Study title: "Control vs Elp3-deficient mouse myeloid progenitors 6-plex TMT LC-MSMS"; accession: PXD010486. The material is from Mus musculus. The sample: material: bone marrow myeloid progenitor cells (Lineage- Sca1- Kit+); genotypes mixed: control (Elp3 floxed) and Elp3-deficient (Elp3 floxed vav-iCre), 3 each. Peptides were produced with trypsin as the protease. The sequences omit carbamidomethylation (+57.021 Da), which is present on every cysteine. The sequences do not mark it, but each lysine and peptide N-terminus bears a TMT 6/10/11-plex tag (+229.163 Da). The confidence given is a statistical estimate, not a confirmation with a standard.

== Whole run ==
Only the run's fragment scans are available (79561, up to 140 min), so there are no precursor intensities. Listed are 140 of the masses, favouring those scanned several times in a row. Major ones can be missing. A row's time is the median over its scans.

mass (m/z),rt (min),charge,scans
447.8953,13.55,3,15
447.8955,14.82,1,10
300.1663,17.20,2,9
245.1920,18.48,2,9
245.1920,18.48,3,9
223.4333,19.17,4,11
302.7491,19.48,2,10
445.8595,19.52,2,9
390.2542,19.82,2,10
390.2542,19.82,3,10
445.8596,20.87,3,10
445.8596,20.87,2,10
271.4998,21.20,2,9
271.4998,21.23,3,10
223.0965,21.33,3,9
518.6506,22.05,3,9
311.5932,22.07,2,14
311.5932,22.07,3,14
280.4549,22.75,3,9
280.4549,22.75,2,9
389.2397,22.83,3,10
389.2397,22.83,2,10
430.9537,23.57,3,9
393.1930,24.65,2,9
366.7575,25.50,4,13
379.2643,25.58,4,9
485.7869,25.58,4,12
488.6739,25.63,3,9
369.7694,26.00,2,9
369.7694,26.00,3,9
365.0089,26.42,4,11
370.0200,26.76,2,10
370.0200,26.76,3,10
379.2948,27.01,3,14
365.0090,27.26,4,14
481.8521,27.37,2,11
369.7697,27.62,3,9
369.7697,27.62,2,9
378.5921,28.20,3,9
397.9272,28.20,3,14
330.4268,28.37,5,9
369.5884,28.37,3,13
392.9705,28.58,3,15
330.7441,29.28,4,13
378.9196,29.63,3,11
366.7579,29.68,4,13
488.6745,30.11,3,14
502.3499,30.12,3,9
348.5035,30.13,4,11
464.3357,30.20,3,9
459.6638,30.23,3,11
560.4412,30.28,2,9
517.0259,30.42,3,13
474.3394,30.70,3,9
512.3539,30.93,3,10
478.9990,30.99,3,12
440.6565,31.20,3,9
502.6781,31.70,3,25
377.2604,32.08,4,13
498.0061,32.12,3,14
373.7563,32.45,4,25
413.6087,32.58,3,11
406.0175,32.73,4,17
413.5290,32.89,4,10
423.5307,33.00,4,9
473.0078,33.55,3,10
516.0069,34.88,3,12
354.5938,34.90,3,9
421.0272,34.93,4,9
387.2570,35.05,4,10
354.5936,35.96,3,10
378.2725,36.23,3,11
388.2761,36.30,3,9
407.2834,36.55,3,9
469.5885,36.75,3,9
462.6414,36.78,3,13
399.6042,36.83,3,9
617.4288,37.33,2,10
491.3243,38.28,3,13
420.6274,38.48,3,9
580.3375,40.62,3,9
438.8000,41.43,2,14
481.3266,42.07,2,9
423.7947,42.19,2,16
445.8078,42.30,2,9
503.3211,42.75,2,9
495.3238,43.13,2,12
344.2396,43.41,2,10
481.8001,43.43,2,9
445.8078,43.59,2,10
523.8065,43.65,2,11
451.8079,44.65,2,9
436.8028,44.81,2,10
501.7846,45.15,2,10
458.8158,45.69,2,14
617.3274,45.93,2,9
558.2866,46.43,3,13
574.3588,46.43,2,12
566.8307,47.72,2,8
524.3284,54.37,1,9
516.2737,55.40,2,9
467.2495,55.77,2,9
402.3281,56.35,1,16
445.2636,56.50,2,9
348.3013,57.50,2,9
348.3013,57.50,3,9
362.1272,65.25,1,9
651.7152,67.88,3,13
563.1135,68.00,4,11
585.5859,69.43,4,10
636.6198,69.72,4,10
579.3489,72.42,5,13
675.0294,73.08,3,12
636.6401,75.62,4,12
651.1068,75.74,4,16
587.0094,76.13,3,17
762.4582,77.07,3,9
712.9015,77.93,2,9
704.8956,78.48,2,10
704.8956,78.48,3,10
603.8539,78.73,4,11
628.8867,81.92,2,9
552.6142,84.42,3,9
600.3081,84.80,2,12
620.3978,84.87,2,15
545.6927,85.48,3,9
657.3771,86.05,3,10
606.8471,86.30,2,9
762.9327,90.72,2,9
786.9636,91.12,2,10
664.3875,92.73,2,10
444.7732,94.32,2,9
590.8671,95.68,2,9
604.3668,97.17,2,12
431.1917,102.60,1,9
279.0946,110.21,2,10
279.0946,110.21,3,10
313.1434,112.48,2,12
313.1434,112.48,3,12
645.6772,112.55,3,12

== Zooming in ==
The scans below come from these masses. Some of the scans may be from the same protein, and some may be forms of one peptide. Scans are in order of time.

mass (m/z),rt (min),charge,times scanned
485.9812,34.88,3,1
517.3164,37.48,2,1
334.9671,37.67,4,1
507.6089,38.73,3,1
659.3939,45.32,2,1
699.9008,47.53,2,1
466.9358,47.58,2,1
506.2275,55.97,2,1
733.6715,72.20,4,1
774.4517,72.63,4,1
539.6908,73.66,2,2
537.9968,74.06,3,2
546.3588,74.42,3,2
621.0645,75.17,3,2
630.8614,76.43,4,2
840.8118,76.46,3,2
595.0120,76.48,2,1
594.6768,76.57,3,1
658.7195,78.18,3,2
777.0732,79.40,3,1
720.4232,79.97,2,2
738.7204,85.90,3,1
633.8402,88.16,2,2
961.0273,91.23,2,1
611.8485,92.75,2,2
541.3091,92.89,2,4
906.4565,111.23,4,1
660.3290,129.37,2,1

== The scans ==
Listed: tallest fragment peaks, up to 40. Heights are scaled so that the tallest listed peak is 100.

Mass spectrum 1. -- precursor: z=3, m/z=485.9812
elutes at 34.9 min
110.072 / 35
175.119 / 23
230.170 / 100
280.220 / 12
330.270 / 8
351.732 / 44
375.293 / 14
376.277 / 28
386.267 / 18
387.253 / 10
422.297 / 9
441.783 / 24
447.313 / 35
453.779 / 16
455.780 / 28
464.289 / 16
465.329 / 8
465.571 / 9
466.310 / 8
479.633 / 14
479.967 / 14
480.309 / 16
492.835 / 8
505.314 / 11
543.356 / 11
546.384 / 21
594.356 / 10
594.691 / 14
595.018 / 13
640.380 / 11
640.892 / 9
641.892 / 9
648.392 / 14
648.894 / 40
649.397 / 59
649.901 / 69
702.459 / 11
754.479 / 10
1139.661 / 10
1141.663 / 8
Labelled peaks:
376.277 y1 +K
447.313 y2 +A
546.384 y3 +V
754.479 y5 +AH
702.459 b2 +KD
351.732 b2^2
387.253 b3^2 +A
455.780 b4^2 +H
505.314 b5^2 +V
480.309 precursor-NH3^3
110.072 H immonium
230.170 whole tag
Candidates: {"KDAHVAK": "near certain"}

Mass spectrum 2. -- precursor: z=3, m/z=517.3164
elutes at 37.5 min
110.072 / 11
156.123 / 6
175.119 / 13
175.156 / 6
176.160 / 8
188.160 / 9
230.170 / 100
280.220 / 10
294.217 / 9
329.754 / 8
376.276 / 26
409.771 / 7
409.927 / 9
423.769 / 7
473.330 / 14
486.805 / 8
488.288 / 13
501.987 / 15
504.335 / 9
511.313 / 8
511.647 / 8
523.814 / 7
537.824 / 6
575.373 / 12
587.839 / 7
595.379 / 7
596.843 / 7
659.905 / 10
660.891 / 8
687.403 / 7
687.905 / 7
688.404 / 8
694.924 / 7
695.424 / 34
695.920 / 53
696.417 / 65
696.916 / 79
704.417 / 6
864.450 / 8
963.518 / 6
Labelled peaks:
376.276 y1 +K
504.335 y2 +Q
575.373 y3 +A
704.417 y4 +E
864.450 y5 +C
963.518 y6 +V
294.217 b1^2 +K
423.769 b3^2 +VC
488.288 b4^2 +E
523.814 b5^2 +A
587.839 b6^2 +Q
511.313 precursor-H2O^3
511.647 precursor-NH3^3
230.170 whole tag
Candidates: {"KVCEAQK": "near certain"}

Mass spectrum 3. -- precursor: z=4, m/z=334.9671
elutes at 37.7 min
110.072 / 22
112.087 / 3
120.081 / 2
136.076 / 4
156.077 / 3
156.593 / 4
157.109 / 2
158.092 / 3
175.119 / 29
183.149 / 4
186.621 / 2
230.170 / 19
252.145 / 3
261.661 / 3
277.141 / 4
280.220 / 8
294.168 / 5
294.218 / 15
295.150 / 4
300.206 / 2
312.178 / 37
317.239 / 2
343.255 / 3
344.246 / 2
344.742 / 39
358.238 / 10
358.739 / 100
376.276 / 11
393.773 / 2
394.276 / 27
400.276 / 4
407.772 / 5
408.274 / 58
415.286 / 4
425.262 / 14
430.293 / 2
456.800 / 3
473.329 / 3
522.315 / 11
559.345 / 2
Labelled peaks:
175.119 y1 +R
312.178 y2 +H
156.593 y2^2
425.262 y3 +I
522.315 y4 +P
261.661 y4^2
294.218 b1^2 +K
358.739 b2^2 +E
408.274 b3^2 +V
456.800 b4^2 +P
157.109 y1-H2O
158.092 y1-NH3
294.168 y2-H2O
295.150 y2-NH3
110.072 H immonium
112.087 R-NH3 immonium
230.170 whole tag
Candidates: {"KEVPIHR": "near certain"}

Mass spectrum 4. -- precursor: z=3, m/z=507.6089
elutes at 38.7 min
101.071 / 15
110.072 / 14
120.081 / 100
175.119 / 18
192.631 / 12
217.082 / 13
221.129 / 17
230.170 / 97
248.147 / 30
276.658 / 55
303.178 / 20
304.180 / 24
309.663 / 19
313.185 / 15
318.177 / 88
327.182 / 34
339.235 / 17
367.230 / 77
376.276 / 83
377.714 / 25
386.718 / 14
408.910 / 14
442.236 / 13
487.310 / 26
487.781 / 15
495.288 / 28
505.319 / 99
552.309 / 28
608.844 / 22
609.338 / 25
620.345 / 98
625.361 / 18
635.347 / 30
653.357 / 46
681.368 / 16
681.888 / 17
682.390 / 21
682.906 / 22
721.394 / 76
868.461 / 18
Labelled peaks:
376.276 y1 +K
505.319 y2 +E
620.345 y3 +D
721.394 y4 +T
868.461 y5 +F
367.230 b1 +H
495.288 b2 +Q
248.147 b2^2
552.309 b3 +G
276.658 b3^2
653.357 b4 +T
327.182 b4^2
487.310 y2-H2O
635.347 b4-H2O
318.177 b4-H2O^2
442.236 b6-H2O^2
339.235 a1
625.361 a4
217.082 internal-TD
101.071 Q immonium
110.072 H immonium
120.081 F immonium
230.170 whole tag
Candidates: {"HQGTFTDEK": "near certain"}

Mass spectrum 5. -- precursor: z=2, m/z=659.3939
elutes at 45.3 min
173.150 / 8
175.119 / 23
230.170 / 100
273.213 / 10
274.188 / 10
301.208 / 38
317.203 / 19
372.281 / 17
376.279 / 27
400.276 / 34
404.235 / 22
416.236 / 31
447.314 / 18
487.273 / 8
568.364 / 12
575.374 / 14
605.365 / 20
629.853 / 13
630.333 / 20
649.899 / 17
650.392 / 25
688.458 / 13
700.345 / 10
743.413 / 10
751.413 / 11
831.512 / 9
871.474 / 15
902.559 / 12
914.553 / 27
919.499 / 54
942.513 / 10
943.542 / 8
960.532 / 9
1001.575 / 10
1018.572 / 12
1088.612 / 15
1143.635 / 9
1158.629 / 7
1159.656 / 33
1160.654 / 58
Labelled peaks:
376.279 y1 +K
447.314 y2 +A
575.374 y3 +Q
688.458 y4 +L
914.553 y6 +PE
317.203 b1 +S
404.235 b2 +S
630.333 b4 +PE
743.413 b5 +L
871.474 b6 +Q
942.513 b7 +A
650.392 precursor-H2O^2
230.170 whole tag
Candidates: {"SSPELQAK": "near certain"}

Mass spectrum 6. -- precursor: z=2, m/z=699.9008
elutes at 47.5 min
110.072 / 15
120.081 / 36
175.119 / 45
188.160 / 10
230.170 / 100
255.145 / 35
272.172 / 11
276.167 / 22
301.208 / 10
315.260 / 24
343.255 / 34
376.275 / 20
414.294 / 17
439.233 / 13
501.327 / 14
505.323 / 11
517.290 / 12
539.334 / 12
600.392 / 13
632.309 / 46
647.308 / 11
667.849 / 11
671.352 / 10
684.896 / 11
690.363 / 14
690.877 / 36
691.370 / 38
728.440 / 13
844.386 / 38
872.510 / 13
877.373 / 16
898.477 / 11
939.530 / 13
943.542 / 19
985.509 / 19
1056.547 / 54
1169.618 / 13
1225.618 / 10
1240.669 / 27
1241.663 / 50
Labelled peaks:
175.119 y1 +R
272.172 y2 +P
671.352 y7
898.477 y9 +VQ
985.509 y10 +S
1056.547 y11 +A
343.255 b1 +I
414.294 b2 +A
501.327 b3 +S
600.392 b4 +V
872.510 b7 +QGS
943.542 b8 +A
255.145 y2-NH3
439.233 y4-NH3
315.260 a1
230.170 whole tag
Candidates: {"IASVQGSAPSPR": "near certain"}

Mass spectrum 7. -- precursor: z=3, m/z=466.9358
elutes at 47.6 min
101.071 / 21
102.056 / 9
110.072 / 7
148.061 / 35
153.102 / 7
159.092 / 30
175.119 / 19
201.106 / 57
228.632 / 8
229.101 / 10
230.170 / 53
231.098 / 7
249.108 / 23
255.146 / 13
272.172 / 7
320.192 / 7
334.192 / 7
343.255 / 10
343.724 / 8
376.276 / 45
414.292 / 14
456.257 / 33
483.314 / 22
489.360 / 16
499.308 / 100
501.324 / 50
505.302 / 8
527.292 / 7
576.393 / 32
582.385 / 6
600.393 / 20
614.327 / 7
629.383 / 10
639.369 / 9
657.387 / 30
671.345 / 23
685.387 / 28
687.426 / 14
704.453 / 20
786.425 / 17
The same neutral mass as scan 6, at another charge and at about the same time. Recurring here: scan 6's b1, b2, b3, b4, y1, y2 and y7.
Labelled peaks:
175.119 y1 +R
272.172 y2 +P
456.257 y4 +PS
228.632 y4^2
527.292 y5 +A
614.327 y6 +S
671.345 y7 +G
343.255 b1 +I
414.292 b2 +A
501.324 b3 +S
600.393 b4 +V
255.146 y2-NH3
483.314 b3-H2O
582.385 b4-H2O
101.071 Q immonium
230.170 whole tag
Candidates: {"IASVQGSAPSPR": "near certain"}

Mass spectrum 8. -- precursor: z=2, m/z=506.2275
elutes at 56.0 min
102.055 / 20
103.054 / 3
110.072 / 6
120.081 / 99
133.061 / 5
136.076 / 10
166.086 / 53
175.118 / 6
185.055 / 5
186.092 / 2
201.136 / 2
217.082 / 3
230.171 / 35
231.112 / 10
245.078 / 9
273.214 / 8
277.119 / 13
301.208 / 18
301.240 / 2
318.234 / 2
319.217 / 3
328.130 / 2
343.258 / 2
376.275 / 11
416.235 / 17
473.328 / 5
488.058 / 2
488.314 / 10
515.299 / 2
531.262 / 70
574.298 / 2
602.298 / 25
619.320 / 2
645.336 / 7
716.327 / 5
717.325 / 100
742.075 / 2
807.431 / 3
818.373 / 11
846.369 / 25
Labelled peaks:
166.086 y1 +F
301.208 b1 +A
416.235 b2 +D
531.262 b3 +D
602.298 b4 +A
717.325 b5 +D
846.369 b6 +E
277.119 y2-H2O
273.214 a1
818.373 a6
217.082 internal-DE-CO
245.078 internal-DE
102.055 E immonium
120.081 F immonium
230.171 whole tag
Candidates: {"ADDADEF": "near certain"}

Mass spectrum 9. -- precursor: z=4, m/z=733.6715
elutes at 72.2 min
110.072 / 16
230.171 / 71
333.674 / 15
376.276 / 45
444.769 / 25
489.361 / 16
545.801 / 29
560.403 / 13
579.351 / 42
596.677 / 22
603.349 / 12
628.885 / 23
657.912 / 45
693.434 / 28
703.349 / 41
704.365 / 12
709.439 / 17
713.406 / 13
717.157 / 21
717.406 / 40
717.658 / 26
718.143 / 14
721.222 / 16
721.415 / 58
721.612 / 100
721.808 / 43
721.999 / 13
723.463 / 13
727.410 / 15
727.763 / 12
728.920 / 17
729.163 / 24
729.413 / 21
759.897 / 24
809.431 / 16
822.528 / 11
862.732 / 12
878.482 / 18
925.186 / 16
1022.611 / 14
Labelled peaks:
376.276 y1 +K
657.912 y8^2
444.769 b3^2 +WKN[Deamidated]
545.801 b5^2 +SD
703.349 b8^2 +EAD
759.897 b9^2 +L
809.431 b10^2 +V
729.163 precursor-H2O^4
729.413 precursor-NH3^4
230.171 whole tag
Candidates: {"WKN[Deamidated]SDEADLVPAKEANVK": "very likely"}

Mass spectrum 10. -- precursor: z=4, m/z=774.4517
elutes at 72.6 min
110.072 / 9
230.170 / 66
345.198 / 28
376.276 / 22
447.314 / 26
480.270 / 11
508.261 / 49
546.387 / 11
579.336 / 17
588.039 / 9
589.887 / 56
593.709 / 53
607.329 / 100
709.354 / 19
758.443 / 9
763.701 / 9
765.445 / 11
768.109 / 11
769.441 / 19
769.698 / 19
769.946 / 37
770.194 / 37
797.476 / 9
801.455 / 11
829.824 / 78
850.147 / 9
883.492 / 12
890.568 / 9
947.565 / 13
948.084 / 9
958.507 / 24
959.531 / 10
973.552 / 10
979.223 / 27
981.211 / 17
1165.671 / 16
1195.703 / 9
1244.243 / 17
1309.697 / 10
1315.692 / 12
Labelled peaks:
376.276 y1 +K
447.314 y2 +A
546.387 y3 +V
589.887 y6^2 +KQF
593.709 y9^3 +QKD
947.565 y10^2 +D
1195.703 y15^2
797.476 y15^3
1244.243 y16^2 +P
829.824 y16^3
345.198 b1 +D
508.261 b2 +Y
607.329 b3 +V
1315.692 b10
958.507 b13^2 +QKD
758.443 b14^3 +K
850.147 b16^3 +QF
480.270 a2
579.336 a3
769.698 precursor-H2O^4
769.946 precursor-NH3^4
230.170 whole tag
770.194 precursor-NH3^4 M+1
Candidates: {"DYVPPTANLDQKDKQFVAK picked at isotope +1": "near certain"}

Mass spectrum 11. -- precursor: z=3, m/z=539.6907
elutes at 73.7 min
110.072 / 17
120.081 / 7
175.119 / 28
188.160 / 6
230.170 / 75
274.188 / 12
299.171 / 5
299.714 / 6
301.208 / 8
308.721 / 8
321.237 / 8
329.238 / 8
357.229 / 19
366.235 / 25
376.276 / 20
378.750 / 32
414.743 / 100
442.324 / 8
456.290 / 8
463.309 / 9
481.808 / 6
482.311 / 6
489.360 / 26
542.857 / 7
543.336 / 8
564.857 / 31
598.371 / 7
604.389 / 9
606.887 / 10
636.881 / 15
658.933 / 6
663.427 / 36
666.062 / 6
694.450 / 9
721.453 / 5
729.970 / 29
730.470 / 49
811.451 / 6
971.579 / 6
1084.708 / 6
Labelled peaks:
376.276 y1 +K
489.360 y2 +L
604.389 y3 +D
658.933 y7^2
301.208 b1 +A
543.336 b3 +LE
564.857 b6^2 +KID
230.170 whole tag
Candidates: {"ALEKIDLK": "near certain"}

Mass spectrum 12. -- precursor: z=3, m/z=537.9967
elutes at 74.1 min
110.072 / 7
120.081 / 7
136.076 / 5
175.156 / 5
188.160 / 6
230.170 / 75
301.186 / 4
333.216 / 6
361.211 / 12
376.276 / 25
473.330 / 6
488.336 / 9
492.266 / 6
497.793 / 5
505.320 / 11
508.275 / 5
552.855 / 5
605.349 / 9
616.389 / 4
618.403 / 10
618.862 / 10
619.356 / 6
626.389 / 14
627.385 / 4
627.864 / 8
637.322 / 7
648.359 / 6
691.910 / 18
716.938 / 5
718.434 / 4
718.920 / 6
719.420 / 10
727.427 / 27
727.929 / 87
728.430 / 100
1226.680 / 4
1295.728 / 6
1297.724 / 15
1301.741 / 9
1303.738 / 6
Labelled peaks:
376.276 y1 +K
505.320 y2 +E
618.403 y3 +L
488.336 y4^2 +K
552.855 y5^2 +E
626.389 y6^2 +F
361.211 b1 +M
508.275 b2 +F
637.322 b3 +E
497.793 b4^2 +K
618.862 b6^2 +LE
333.216 a1
120.081 F immonium
230.170 whole tag
Candidates: {"MFEKLEK": "near certain"}

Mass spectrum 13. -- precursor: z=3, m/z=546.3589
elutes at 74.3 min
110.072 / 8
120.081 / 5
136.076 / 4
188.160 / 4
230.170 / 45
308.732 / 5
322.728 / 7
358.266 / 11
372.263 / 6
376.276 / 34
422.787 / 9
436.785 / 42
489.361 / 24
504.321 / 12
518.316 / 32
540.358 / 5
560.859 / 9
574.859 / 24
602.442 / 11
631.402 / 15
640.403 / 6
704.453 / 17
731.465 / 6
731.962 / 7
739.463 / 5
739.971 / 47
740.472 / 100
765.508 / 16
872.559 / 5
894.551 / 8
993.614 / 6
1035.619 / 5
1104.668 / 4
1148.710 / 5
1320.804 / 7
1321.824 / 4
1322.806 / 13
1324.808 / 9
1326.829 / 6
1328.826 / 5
Labelled peaks:
376.276 y1 +K
489.361 y2 +L
602.442 y3 +L
765.508 y4 +Y
894.551 y5 +E
993.614 y6 +V
322.728 b2^2 +GK
372.263 b3^2 +V
872.559 b4 +E
436.785 b4^2
1035.619 b5 +Y
518.316 b5^2
1148.710 b6 +L
574.859 b6^2
631.402 b7^2 +L
358.266 y1-H2O
540.358 precursor-H2O^3
136.076 Y immonium
230.170 whole tag
Candidates: {"GKVEYLLK": "near certain"}

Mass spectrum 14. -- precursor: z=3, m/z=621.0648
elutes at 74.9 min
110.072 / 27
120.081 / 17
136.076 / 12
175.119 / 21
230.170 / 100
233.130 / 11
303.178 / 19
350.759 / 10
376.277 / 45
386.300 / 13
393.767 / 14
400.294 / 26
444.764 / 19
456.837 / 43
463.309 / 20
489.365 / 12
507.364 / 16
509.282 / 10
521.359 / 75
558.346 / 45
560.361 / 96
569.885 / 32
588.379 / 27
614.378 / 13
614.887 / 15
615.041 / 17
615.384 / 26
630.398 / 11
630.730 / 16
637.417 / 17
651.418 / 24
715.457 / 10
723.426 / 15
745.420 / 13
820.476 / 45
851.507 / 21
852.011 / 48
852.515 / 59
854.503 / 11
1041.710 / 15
Labelled peaks:
376.277 y1 +K
463.309 y2 +S
560.361 y3 +P
723.426 y4 +Y
820.476 y5 +P
350.759 b2^2 +LK
400.294 b3^2 +V
456.837 b4^2 +L
1041.710 b5 +E
521.359 b5^2
569.885 b6^2 +P
651.418 b7^2 +Y
615.384 precursor-NH3^3
136.076 Y immonium
230.170 whole tag
Candidates: {"LKVLEPYPSK": "near certain"}

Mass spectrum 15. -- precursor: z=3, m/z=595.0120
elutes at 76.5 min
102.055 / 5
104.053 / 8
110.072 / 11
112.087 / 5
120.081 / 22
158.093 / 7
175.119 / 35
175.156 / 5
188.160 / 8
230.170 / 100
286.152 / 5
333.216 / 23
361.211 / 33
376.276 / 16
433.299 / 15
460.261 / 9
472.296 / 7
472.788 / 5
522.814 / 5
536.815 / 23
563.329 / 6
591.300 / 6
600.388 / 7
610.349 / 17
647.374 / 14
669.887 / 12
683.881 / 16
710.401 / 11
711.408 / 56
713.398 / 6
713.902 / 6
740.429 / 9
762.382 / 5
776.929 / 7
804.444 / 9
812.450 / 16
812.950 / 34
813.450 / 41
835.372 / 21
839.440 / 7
Labelled peaks:
175.119 y1 +R
563.329 y4 +FLQ
710.401 y5 +F
839.440 y6 +E
711.408 y9^2 +PQK
361.211 b1 +M
472.296 b4^2 +PQK
536.815 b5^2 +E
610.349 b6^2 +F
683.881 b7^2 +F
740.429 b8^2 +L
158.093 y1-NH3
286.152 y2-NH3
333.216 a1
102.055 E immonium
104.053 M immonium
112.087 R-NH3 immonium
120.081 F immonium
230.170 whole tag
Candidates: {"MPQKEFFLQR picked at isotope +1": "near certain"}

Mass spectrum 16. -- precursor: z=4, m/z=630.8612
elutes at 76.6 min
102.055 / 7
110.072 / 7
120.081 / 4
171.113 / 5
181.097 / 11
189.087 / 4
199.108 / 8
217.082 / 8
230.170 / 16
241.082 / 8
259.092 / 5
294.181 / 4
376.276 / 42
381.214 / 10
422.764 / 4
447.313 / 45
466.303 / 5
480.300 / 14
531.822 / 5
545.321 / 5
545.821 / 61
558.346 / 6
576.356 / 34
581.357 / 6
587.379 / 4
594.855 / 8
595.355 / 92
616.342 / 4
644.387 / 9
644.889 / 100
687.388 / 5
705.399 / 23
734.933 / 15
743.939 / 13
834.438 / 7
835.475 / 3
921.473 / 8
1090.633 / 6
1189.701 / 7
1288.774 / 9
Labelled peaks:
376.276 y1 +K
447.313 y2 +A
576.356 y3 +E
705.399 y4 +E
834.438 y5 +E
921.473 y6 +S
480.300 b5^2
1090.633 b6 +M
545.821 b6^2
1189.701 b7 +V
595.355 b7^2
1288.774 b8 +V
644.889 b8^2
743.939 b10^2 +PT
558.346 y3-H2O
687.388 y4-H2O
734.933 b10-H2O^2
171.113 internal-PT-CO
181.097 internal-PT-H2O
189.087 internal-ES-CO
199.108 internal-PT
217.082 internal-ES
241.082 internal-EE-H2O
259.092 internal-EE
102.055 E immonium
230.170 whole tag
Candidates: {"KGESVMVVPTLSEEEAK": "near certain"}

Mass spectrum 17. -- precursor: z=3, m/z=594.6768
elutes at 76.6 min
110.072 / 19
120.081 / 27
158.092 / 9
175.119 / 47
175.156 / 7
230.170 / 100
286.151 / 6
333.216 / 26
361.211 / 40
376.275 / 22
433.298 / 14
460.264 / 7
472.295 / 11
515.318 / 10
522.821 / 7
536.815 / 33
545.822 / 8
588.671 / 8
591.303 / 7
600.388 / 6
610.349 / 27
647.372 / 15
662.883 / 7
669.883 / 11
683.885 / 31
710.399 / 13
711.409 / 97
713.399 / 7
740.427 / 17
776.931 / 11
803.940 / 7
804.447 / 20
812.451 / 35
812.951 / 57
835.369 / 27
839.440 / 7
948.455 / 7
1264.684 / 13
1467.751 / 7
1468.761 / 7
Labelled peaks:
175.119 y1 +R
710.399 y5
839.440 y6 +E
662.883 y8^2 +QK
711.409 y9^2 +P
361.211 b1 +M
472.295 b4^2 +PQK
536.815 b5^2 +E
610.349 b6^2 +F
683.885 b7^2 +F
740.427 b8^2 +L
804.447 b9^2 +Q
158.092 y1-NH3
286.151 y2-NH3
333.216 a1
588.671 precursor-H2O^3
120.081 F immonium
230.170 whole tag
Candidates: {"MPQKEFFLQR": "near certain"}

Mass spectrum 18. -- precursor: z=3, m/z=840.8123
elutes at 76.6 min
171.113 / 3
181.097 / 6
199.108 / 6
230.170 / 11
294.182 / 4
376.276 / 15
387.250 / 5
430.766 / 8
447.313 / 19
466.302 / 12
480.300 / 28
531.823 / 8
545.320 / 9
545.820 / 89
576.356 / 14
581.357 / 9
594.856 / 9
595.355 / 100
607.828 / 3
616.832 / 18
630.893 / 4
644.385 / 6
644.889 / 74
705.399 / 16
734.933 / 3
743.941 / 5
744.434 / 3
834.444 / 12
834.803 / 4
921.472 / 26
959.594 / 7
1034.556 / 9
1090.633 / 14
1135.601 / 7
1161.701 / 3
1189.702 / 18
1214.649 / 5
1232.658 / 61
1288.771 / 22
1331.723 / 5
The same neutral mass as scan 16, at another charge and at about the same time. Recurring here: scan 16's b8^2, b10^2, y1, y2, y3, y4, y5 and y6.
Labelled peaks:
376.276 y1 +K
447.313 y2 +A
576.356 y3 +E
705.399 y4 +E
834.444 y5 +E
921.472 y6 +S
1034.556 y7 +L
1135.601 y8 +T
1232.658 y9 +P
616.832 y9^2
1331.723 y10 +V
387.250 b3^2 +KGE
430.766 b4^2 +S
959.594 b5 +V
480.300 b5^2
1090.633 b6 +M
545.820 b6^2
1189.702 b7 +V
595.355 b7^2
1288.771 b8 +V
644.889 b8^2
743.941 b10^2 +PT
1214.649 y9-H2O
607.828 y9-H2O^2
734.933 b10-H2O^2
1161.701 a7
834.803 precursor-H2O^3
171.113 internal-PT-CO
181.097 internal-PT-H2O
199.108 internal-PT
230.170 whole tag
Candidates: {"KGESVMVVPTLSEEEAK": "near certain"}

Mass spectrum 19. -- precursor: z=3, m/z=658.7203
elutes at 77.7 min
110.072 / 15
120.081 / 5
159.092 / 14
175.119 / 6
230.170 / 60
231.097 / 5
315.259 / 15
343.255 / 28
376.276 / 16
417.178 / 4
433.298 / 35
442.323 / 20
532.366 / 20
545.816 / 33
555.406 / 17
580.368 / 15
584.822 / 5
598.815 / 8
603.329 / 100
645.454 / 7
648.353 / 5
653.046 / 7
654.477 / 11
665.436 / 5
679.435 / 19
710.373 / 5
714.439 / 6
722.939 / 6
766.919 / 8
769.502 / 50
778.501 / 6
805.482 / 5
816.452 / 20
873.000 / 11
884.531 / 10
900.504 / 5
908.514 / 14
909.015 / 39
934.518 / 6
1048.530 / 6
Labelled peaks:
376.276 y1 +K
433.298 y2 +G
532.366 y3 +V
645.454 y4 +L
805.482 y5 +C
934.518 y6 +E
545.816 y7^2 +R
603.329 y8^2 +D
710.373 y10^2 +VD
766.919 y11^2 +L
816.452 y12^2 +V
343.255 b1 +I
442.323 b2 +V
555.406 b3 +L
654.477 b4 +V
769.502 b5 +D
884.531 b6 +D
315.259 a1
653.046 precursor-NH3^3
230.170 whole tag
Candidates: {"IVLVDDRECLVGK": "near certain"}

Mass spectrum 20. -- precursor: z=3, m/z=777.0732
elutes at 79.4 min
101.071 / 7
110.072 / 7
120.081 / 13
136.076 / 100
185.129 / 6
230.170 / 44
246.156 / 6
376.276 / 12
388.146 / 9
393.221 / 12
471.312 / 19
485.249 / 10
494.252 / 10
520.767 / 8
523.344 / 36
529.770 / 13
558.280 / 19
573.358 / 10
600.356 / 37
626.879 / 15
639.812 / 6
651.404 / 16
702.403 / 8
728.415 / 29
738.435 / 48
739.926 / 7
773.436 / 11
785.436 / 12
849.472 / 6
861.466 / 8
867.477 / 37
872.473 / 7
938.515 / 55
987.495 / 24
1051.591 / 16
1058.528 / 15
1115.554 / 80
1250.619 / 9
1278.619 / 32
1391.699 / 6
Labelled peaks:
523.344 y2 +KF
651.404 y3 +Q
738.435 y4 +S
867.477 y5 +E
938.515 y6 +A
1051.591 y7 +L
471.312 b3 +AGL
600.356 b4 +E
728.415 b5 +Q
785.436 b6 +G
872.473 b7 +S
987.495 b8 +D
1058.528 b9 +A
1115.554 b10 +G
1278.619 b11 +Y
1391.699 b12 +L
849.472 y5-H2O
1250.619 a11
185.129 internal-LA
388.146 internal-QGSD
573.358 internal-SQK
702.403 internal-ESQK
101.071 Q immonium
120.081 F immonium
136.076 Y immonium
230.170 whole tag
Candidates: {"AGLEQGSDAGYLAESQKF": "near certain"}

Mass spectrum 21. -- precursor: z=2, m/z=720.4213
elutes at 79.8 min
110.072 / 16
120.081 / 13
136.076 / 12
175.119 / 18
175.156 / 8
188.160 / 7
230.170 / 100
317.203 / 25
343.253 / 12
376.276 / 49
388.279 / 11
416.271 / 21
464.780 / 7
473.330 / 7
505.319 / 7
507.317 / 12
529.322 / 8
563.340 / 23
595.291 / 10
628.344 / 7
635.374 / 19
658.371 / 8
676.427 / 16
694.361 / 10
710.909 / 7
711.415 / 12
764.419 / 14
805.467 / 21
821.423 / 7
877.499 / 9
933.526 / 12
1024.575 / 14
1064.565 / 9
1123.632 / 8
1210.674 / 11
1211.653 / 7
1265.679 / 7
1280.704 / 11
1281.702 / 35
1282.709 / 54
Labelled peaks:
376.276 y1 +K
507.317 y2 +M
635.374 y3 +Q
764.419 y4 +E
877.499 y5 +L
1024.575 y6 +F
1123.632 y7 +V
317.203 b1 +S
416.271 b2 +V
563.340 b3 +F
676.427 b4 +L
805.467 b5 +E
933.526 b6 +Q
1064.565 b7 +M
388.279 a2
711.415 precursor-H2O^2
120.081 F immonium
230.170 whole tag
Candidates: {"SVFLEQMK": "near certain"}

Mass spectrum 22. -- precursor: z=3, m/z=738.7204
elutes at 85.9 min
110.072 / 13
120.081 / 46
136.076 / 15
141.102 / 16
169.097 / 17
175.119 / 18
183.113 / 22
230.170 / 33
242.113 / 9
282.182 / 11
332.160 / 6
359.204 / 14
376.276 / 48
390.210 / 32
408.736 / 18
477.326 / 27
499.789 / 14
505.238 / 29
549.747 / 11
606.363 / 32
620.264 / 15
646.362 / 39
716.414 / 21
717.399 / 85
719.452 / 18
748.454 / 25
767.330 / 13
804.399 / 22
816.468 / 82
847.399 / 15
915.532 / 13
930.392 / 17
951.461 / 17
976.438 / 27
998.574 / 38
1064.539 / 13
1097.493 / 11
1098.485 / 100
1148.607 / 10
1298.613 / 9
Labelled peaks:
376.276 y1 +K
477.326 y2 +T
606.363 y3 +E
719.452 y4 +L
847.399 b7
976.438 b8 +E
120.081 F immonium
230.170 whole tag
Candidates: {"SSVGGN[Deamidated]DELSATFLETK": "likely"}

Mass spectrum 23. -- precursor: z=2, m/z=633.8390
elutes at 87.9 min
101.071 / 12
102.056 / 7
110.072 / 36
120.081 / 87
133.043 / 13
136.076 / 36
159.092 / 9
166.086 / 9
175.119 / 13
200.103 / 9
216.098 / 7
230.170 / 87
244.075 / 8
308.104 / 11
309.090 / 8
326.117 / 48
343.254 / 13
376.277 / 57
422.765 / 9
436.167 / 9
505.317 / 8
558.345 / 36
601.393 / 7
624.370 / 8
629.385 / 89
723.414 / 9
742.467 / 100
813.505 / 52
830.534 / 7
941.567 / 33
Labelled peaks:
166.086 y1 +F
326.117 y2 +C
343.254 b1 +L
558.345 b4 +GGT
629.385 b5 +A
742.467 b6 +L
813.505 b7 +A
941.567 b8 +Q
308.104 y2-H2O
436.167 y3-H2O
200.103 internal-AQ
216.098 internal-GGT
101.071 Q immonium
120.081 F immonium
133.043 C(cam) immonium
230.170 whole tag
Candidates: {"LGGTALAQCF": "near certain"}

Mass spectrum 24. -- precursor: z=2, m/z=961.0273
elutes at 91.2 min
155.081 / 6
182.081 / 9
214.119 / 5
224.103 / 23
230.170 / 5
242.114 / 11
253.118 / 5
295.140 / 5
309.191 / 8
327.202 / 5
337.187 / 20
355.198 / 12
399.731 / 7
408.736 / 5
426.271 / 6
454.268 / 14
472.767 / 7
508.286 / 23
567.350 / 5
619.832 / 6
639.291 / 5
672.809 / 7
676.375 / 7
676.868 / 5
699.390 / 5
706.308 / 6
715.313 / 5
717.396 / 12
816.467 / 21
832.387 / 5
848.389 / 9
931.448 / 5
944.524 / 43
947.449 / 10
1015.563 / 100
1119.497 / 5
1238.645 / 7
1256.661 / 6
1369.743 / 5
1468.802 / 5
Labelled peaks:
182.081 y1 +Y
253.118 y2 +A
717.396 b5
816.467 b6 +V
944.524 b7 +Q
1015.563 b8 +A
1256.661 b11 +PGS
1369.743 b12 +L
1468.802 b13 +V
699.390 b5-H2O
1238.645 b11-H2O
155.081 internal-PG
224.103 internal-PGS-H2O
242.114 internal-PGS
355.198 internal-PGSL
454.268 internal-PGSLV
567.350 internal-PGSLVI
230.170 whole tag
Candidates: {"VGTETVQAPGSLVISAY": "near certain"}

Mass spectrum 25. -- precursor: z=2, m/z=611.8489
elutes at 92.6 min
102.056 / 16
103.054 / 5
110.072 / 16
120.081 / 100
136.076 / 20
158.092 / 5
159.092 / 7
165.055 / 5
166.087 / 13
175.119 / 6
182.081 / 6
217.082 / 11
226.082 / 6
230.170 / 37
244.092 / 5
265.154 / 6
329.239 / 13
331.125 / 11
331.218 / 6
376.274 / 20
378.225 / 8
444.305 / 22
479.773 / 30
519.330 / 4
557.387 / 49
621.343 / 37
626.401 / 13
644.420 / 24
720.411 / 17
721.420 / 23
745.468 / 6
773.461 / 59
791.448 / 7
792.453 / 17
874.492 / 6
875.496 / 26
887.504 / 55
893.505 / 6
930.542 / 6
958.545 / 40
Labelled peaks:
166.087 y1 +F
265.154 y2 +V
331.218 b1 +T
444.305 b2 +L
557.387 b3 +I
644.420 b4 +S
773.461 b5 +E
887.504 b6 +N
958.545 b7 +A
626.401 b4-H2O
745.468 a5
930.542 a7
217.082 internal-SE
226.082 internal-EN-H2O
244.092 internal-EN
331.125 internal-SEN
102.056 E immonium
120.081 F immonium
230.170 whole tag
Candidates: {"TLISENAVF": "near certain"}

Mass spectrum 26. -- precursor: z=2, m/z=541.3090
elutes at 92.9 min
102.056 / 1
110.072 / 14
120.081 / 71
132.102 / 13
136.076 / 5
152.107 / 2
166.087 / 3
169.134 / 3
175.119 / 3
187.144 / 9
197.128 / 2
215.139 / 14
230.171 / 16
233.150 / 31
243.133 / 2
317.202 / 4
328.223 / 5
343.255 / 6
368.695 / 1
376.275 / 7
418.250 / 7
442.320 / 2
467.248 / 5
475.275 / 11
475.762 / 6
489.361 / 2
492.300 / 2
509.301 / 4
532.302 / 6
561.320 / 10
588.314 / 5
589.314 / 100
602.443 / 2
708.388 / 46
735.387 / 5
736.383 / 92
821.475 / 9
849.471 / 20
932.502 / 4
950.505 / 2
Labelled peaks:
132.102 y1 +L
233.150 y2 +T
317.202 b1 +S
418.250 b2 +T
475.275 b3 +G
589.314 b4 +N
736.383 b5 +F
849.471 b6 +L
950.505 b7 +T
215.139 y2-H2O
328.223 y3-H2O
932.502 b7-H2O
561.320 a4
708.388 a5
821.475 a6
532.302 precursor-H2O^2
120.081 F immonium
230.171 whole tag
Candidates: {"STGNFLTL": "near certain"}

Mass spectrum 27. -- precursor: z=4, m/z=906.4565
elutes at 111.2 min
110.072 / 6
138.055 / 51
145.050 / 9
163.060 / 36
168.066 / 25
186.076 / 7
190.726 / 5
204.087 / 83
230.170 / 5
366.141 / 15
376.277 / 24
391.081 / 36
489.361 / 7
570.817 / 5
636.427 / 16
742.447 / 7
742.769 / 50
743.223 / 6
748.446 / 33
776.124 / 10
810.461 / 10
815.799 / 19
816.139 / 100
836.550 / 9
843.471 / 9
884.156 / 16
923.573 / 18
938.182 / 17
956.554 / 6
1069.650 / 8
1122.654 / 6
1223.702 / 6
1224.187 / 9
Labelled peaks:
376.277 y1 +K
489.361 y2 +L
636.427 y3 +F
836.550 y5 +SI
923.573 y6 +S
843.471 b6
956.554 b7 +L
1069.650 b8 +L
138.055 ox HexNAc fragment
168.066 ox HexNAc-2H2O
186.076 ox HexNAc-H2O
204.087 ox HexNAc
366.141 ox HexHexNAc
748.446 Y0^3
816.139 Y1^3
1223.702 Y1^2
110.072 H immonium
230.170 whole tag
Candidates: {"LSALDNLLN[Glycan:HexNAc2Hex6]HSSIFLK picked at isotope +1": "very likely"}

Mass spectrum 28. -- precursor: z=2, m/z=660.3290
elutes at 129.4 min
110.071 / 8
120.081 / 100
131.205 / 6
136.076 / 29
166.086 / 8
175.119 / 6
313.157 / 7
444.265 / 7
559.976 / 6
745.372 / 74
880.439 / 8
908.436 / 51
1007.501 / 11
Labelled peaks:
166.086 y1 +F
313.157 y2 +F
444.265 b2 +DV
745.372 b4 +WD
908.436 b5 +Y
1007.501 b6 +V
880.439 a5
120.081 F immonium
136.076 Y immonium
Candidates: {"DVWDYVFF": "near certain"}

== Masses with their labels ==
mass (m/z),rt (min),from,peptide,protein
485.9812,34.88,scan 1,KDAHVAK,Bzw1
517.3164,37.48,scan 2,KVCEAQK,Ranbp2
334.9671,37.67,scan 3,KEVPIHR,Snd1
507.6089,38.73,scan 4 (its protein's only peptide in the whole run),HQGTFTDEK,Smarcc1 (rests on one peptide)
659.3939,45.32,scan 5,SSPELQAK,Pfas
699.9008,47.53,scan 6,IASVQGSAPSPR,Ranbp2
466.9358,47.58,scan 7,IASVQGSAPSPR,Ranbp2
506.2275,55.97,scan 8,ADDADEF,Snd1
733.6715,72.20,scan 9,WKN[Deamidated]SDEADLVPAKEANVK,Cbx1
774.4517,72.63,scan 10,DYVPPTANLDQKDKQFVAK picked at isotope +1,Snd1
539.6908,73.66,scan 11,ALEKIDLK,Rpl3
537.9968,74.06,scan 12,MFEKLEK,Hadha
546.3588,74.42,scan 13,GKVEYLLK,Cbx1
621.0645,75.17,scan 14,LKVLEPYPSK,Lars1
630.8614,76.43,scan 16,KGESVMVVPTLSEEEAK,Prdx6
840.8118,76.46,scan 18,KGESVMVVPTLSEEEAK,Prdx6
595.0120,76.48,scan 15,MPQKEFFLQR picked at isotope +1,Pfas
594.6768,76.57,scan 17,MPQKEFFLQR,Pfas
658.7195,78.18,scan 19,IVLVDDRECLVGK,Pfas
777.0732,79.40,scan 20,AGLEQGSDAGYLAESQKF,Hadha
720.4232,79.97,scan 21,SVFLEQMK,Bzw1
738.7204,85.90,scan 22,SSVGGN[Deamidated]DELSATFLETK (uncertain),"Ranbp2, if the peptide is right"
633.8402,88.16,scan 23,LGGTALAQCF,Pfas
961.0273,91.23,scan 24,VGTETVQAPGSLVISAY,Pfas
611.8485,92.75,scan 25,TLISENAVF,Lars1
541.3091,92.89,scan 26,STGNFLTL,Lars1
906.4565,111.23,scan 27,LSALDNLLN[Glycan:HexNAc2Hex6]HSSIFLK picked at isotope +1,Hyou1
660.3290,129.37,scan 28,DVWDYVFF,Lars1

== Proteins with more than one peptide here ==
- Scans 1 and 21: 2 peptides of eIF5-mimic protein 2 (Bzw1, Q9CQC6). These scans cover residues 382-388 and 391-398 of its 419 residues.
- Scans 2, 6 and 7: 2 peptides of E3 SUMO-protein ligase RanBP2 (Ranbp2, Q9ERU9). These scans cover residues 12-23 and 2594-2600 of its 3053 residues. Scan 22 may belong here too.
- Scans 3, 8 and 10: 3 peptides of Staphylococcal nuclease domain-containing protein 1 (Snd1, Q78PY7). These scans cover residues 328-346, 497-503 and 900-906 of its 910 residues.
- Scans 5, 15, 17, 19, 23 and 24: 5 peptides of Phosphoribosylformylglycinamidine synthase (Pfas, Q5SUR0). These scans cover residues 598-610, 635-644, 811-827, 862-871 and 1240-1247 of its 1337 residues.
- Scans 9 and 13: 2 peptides of Chromobox protein homolog 1 (Cbx1, P83917). These scans cover residues 34-41 and 138-155 of its 185 residues.
- Scans 12 and 20: 2 peptides of Trifunctional enzyme subunit alpha, mitochondrial (Hadha, Q8BMS1). These scans cover residues 126-132 and 310-327 of its 763 residues.
- Scans 14, 25, 26 and 28: 4 peptides of Leucine--tRNA ligase, cytoplasmic (Lars1, Q8BMJ2). These scans cover residues 271-280, 635-642, 722-729 and 1141-1149 of its 1178 residues.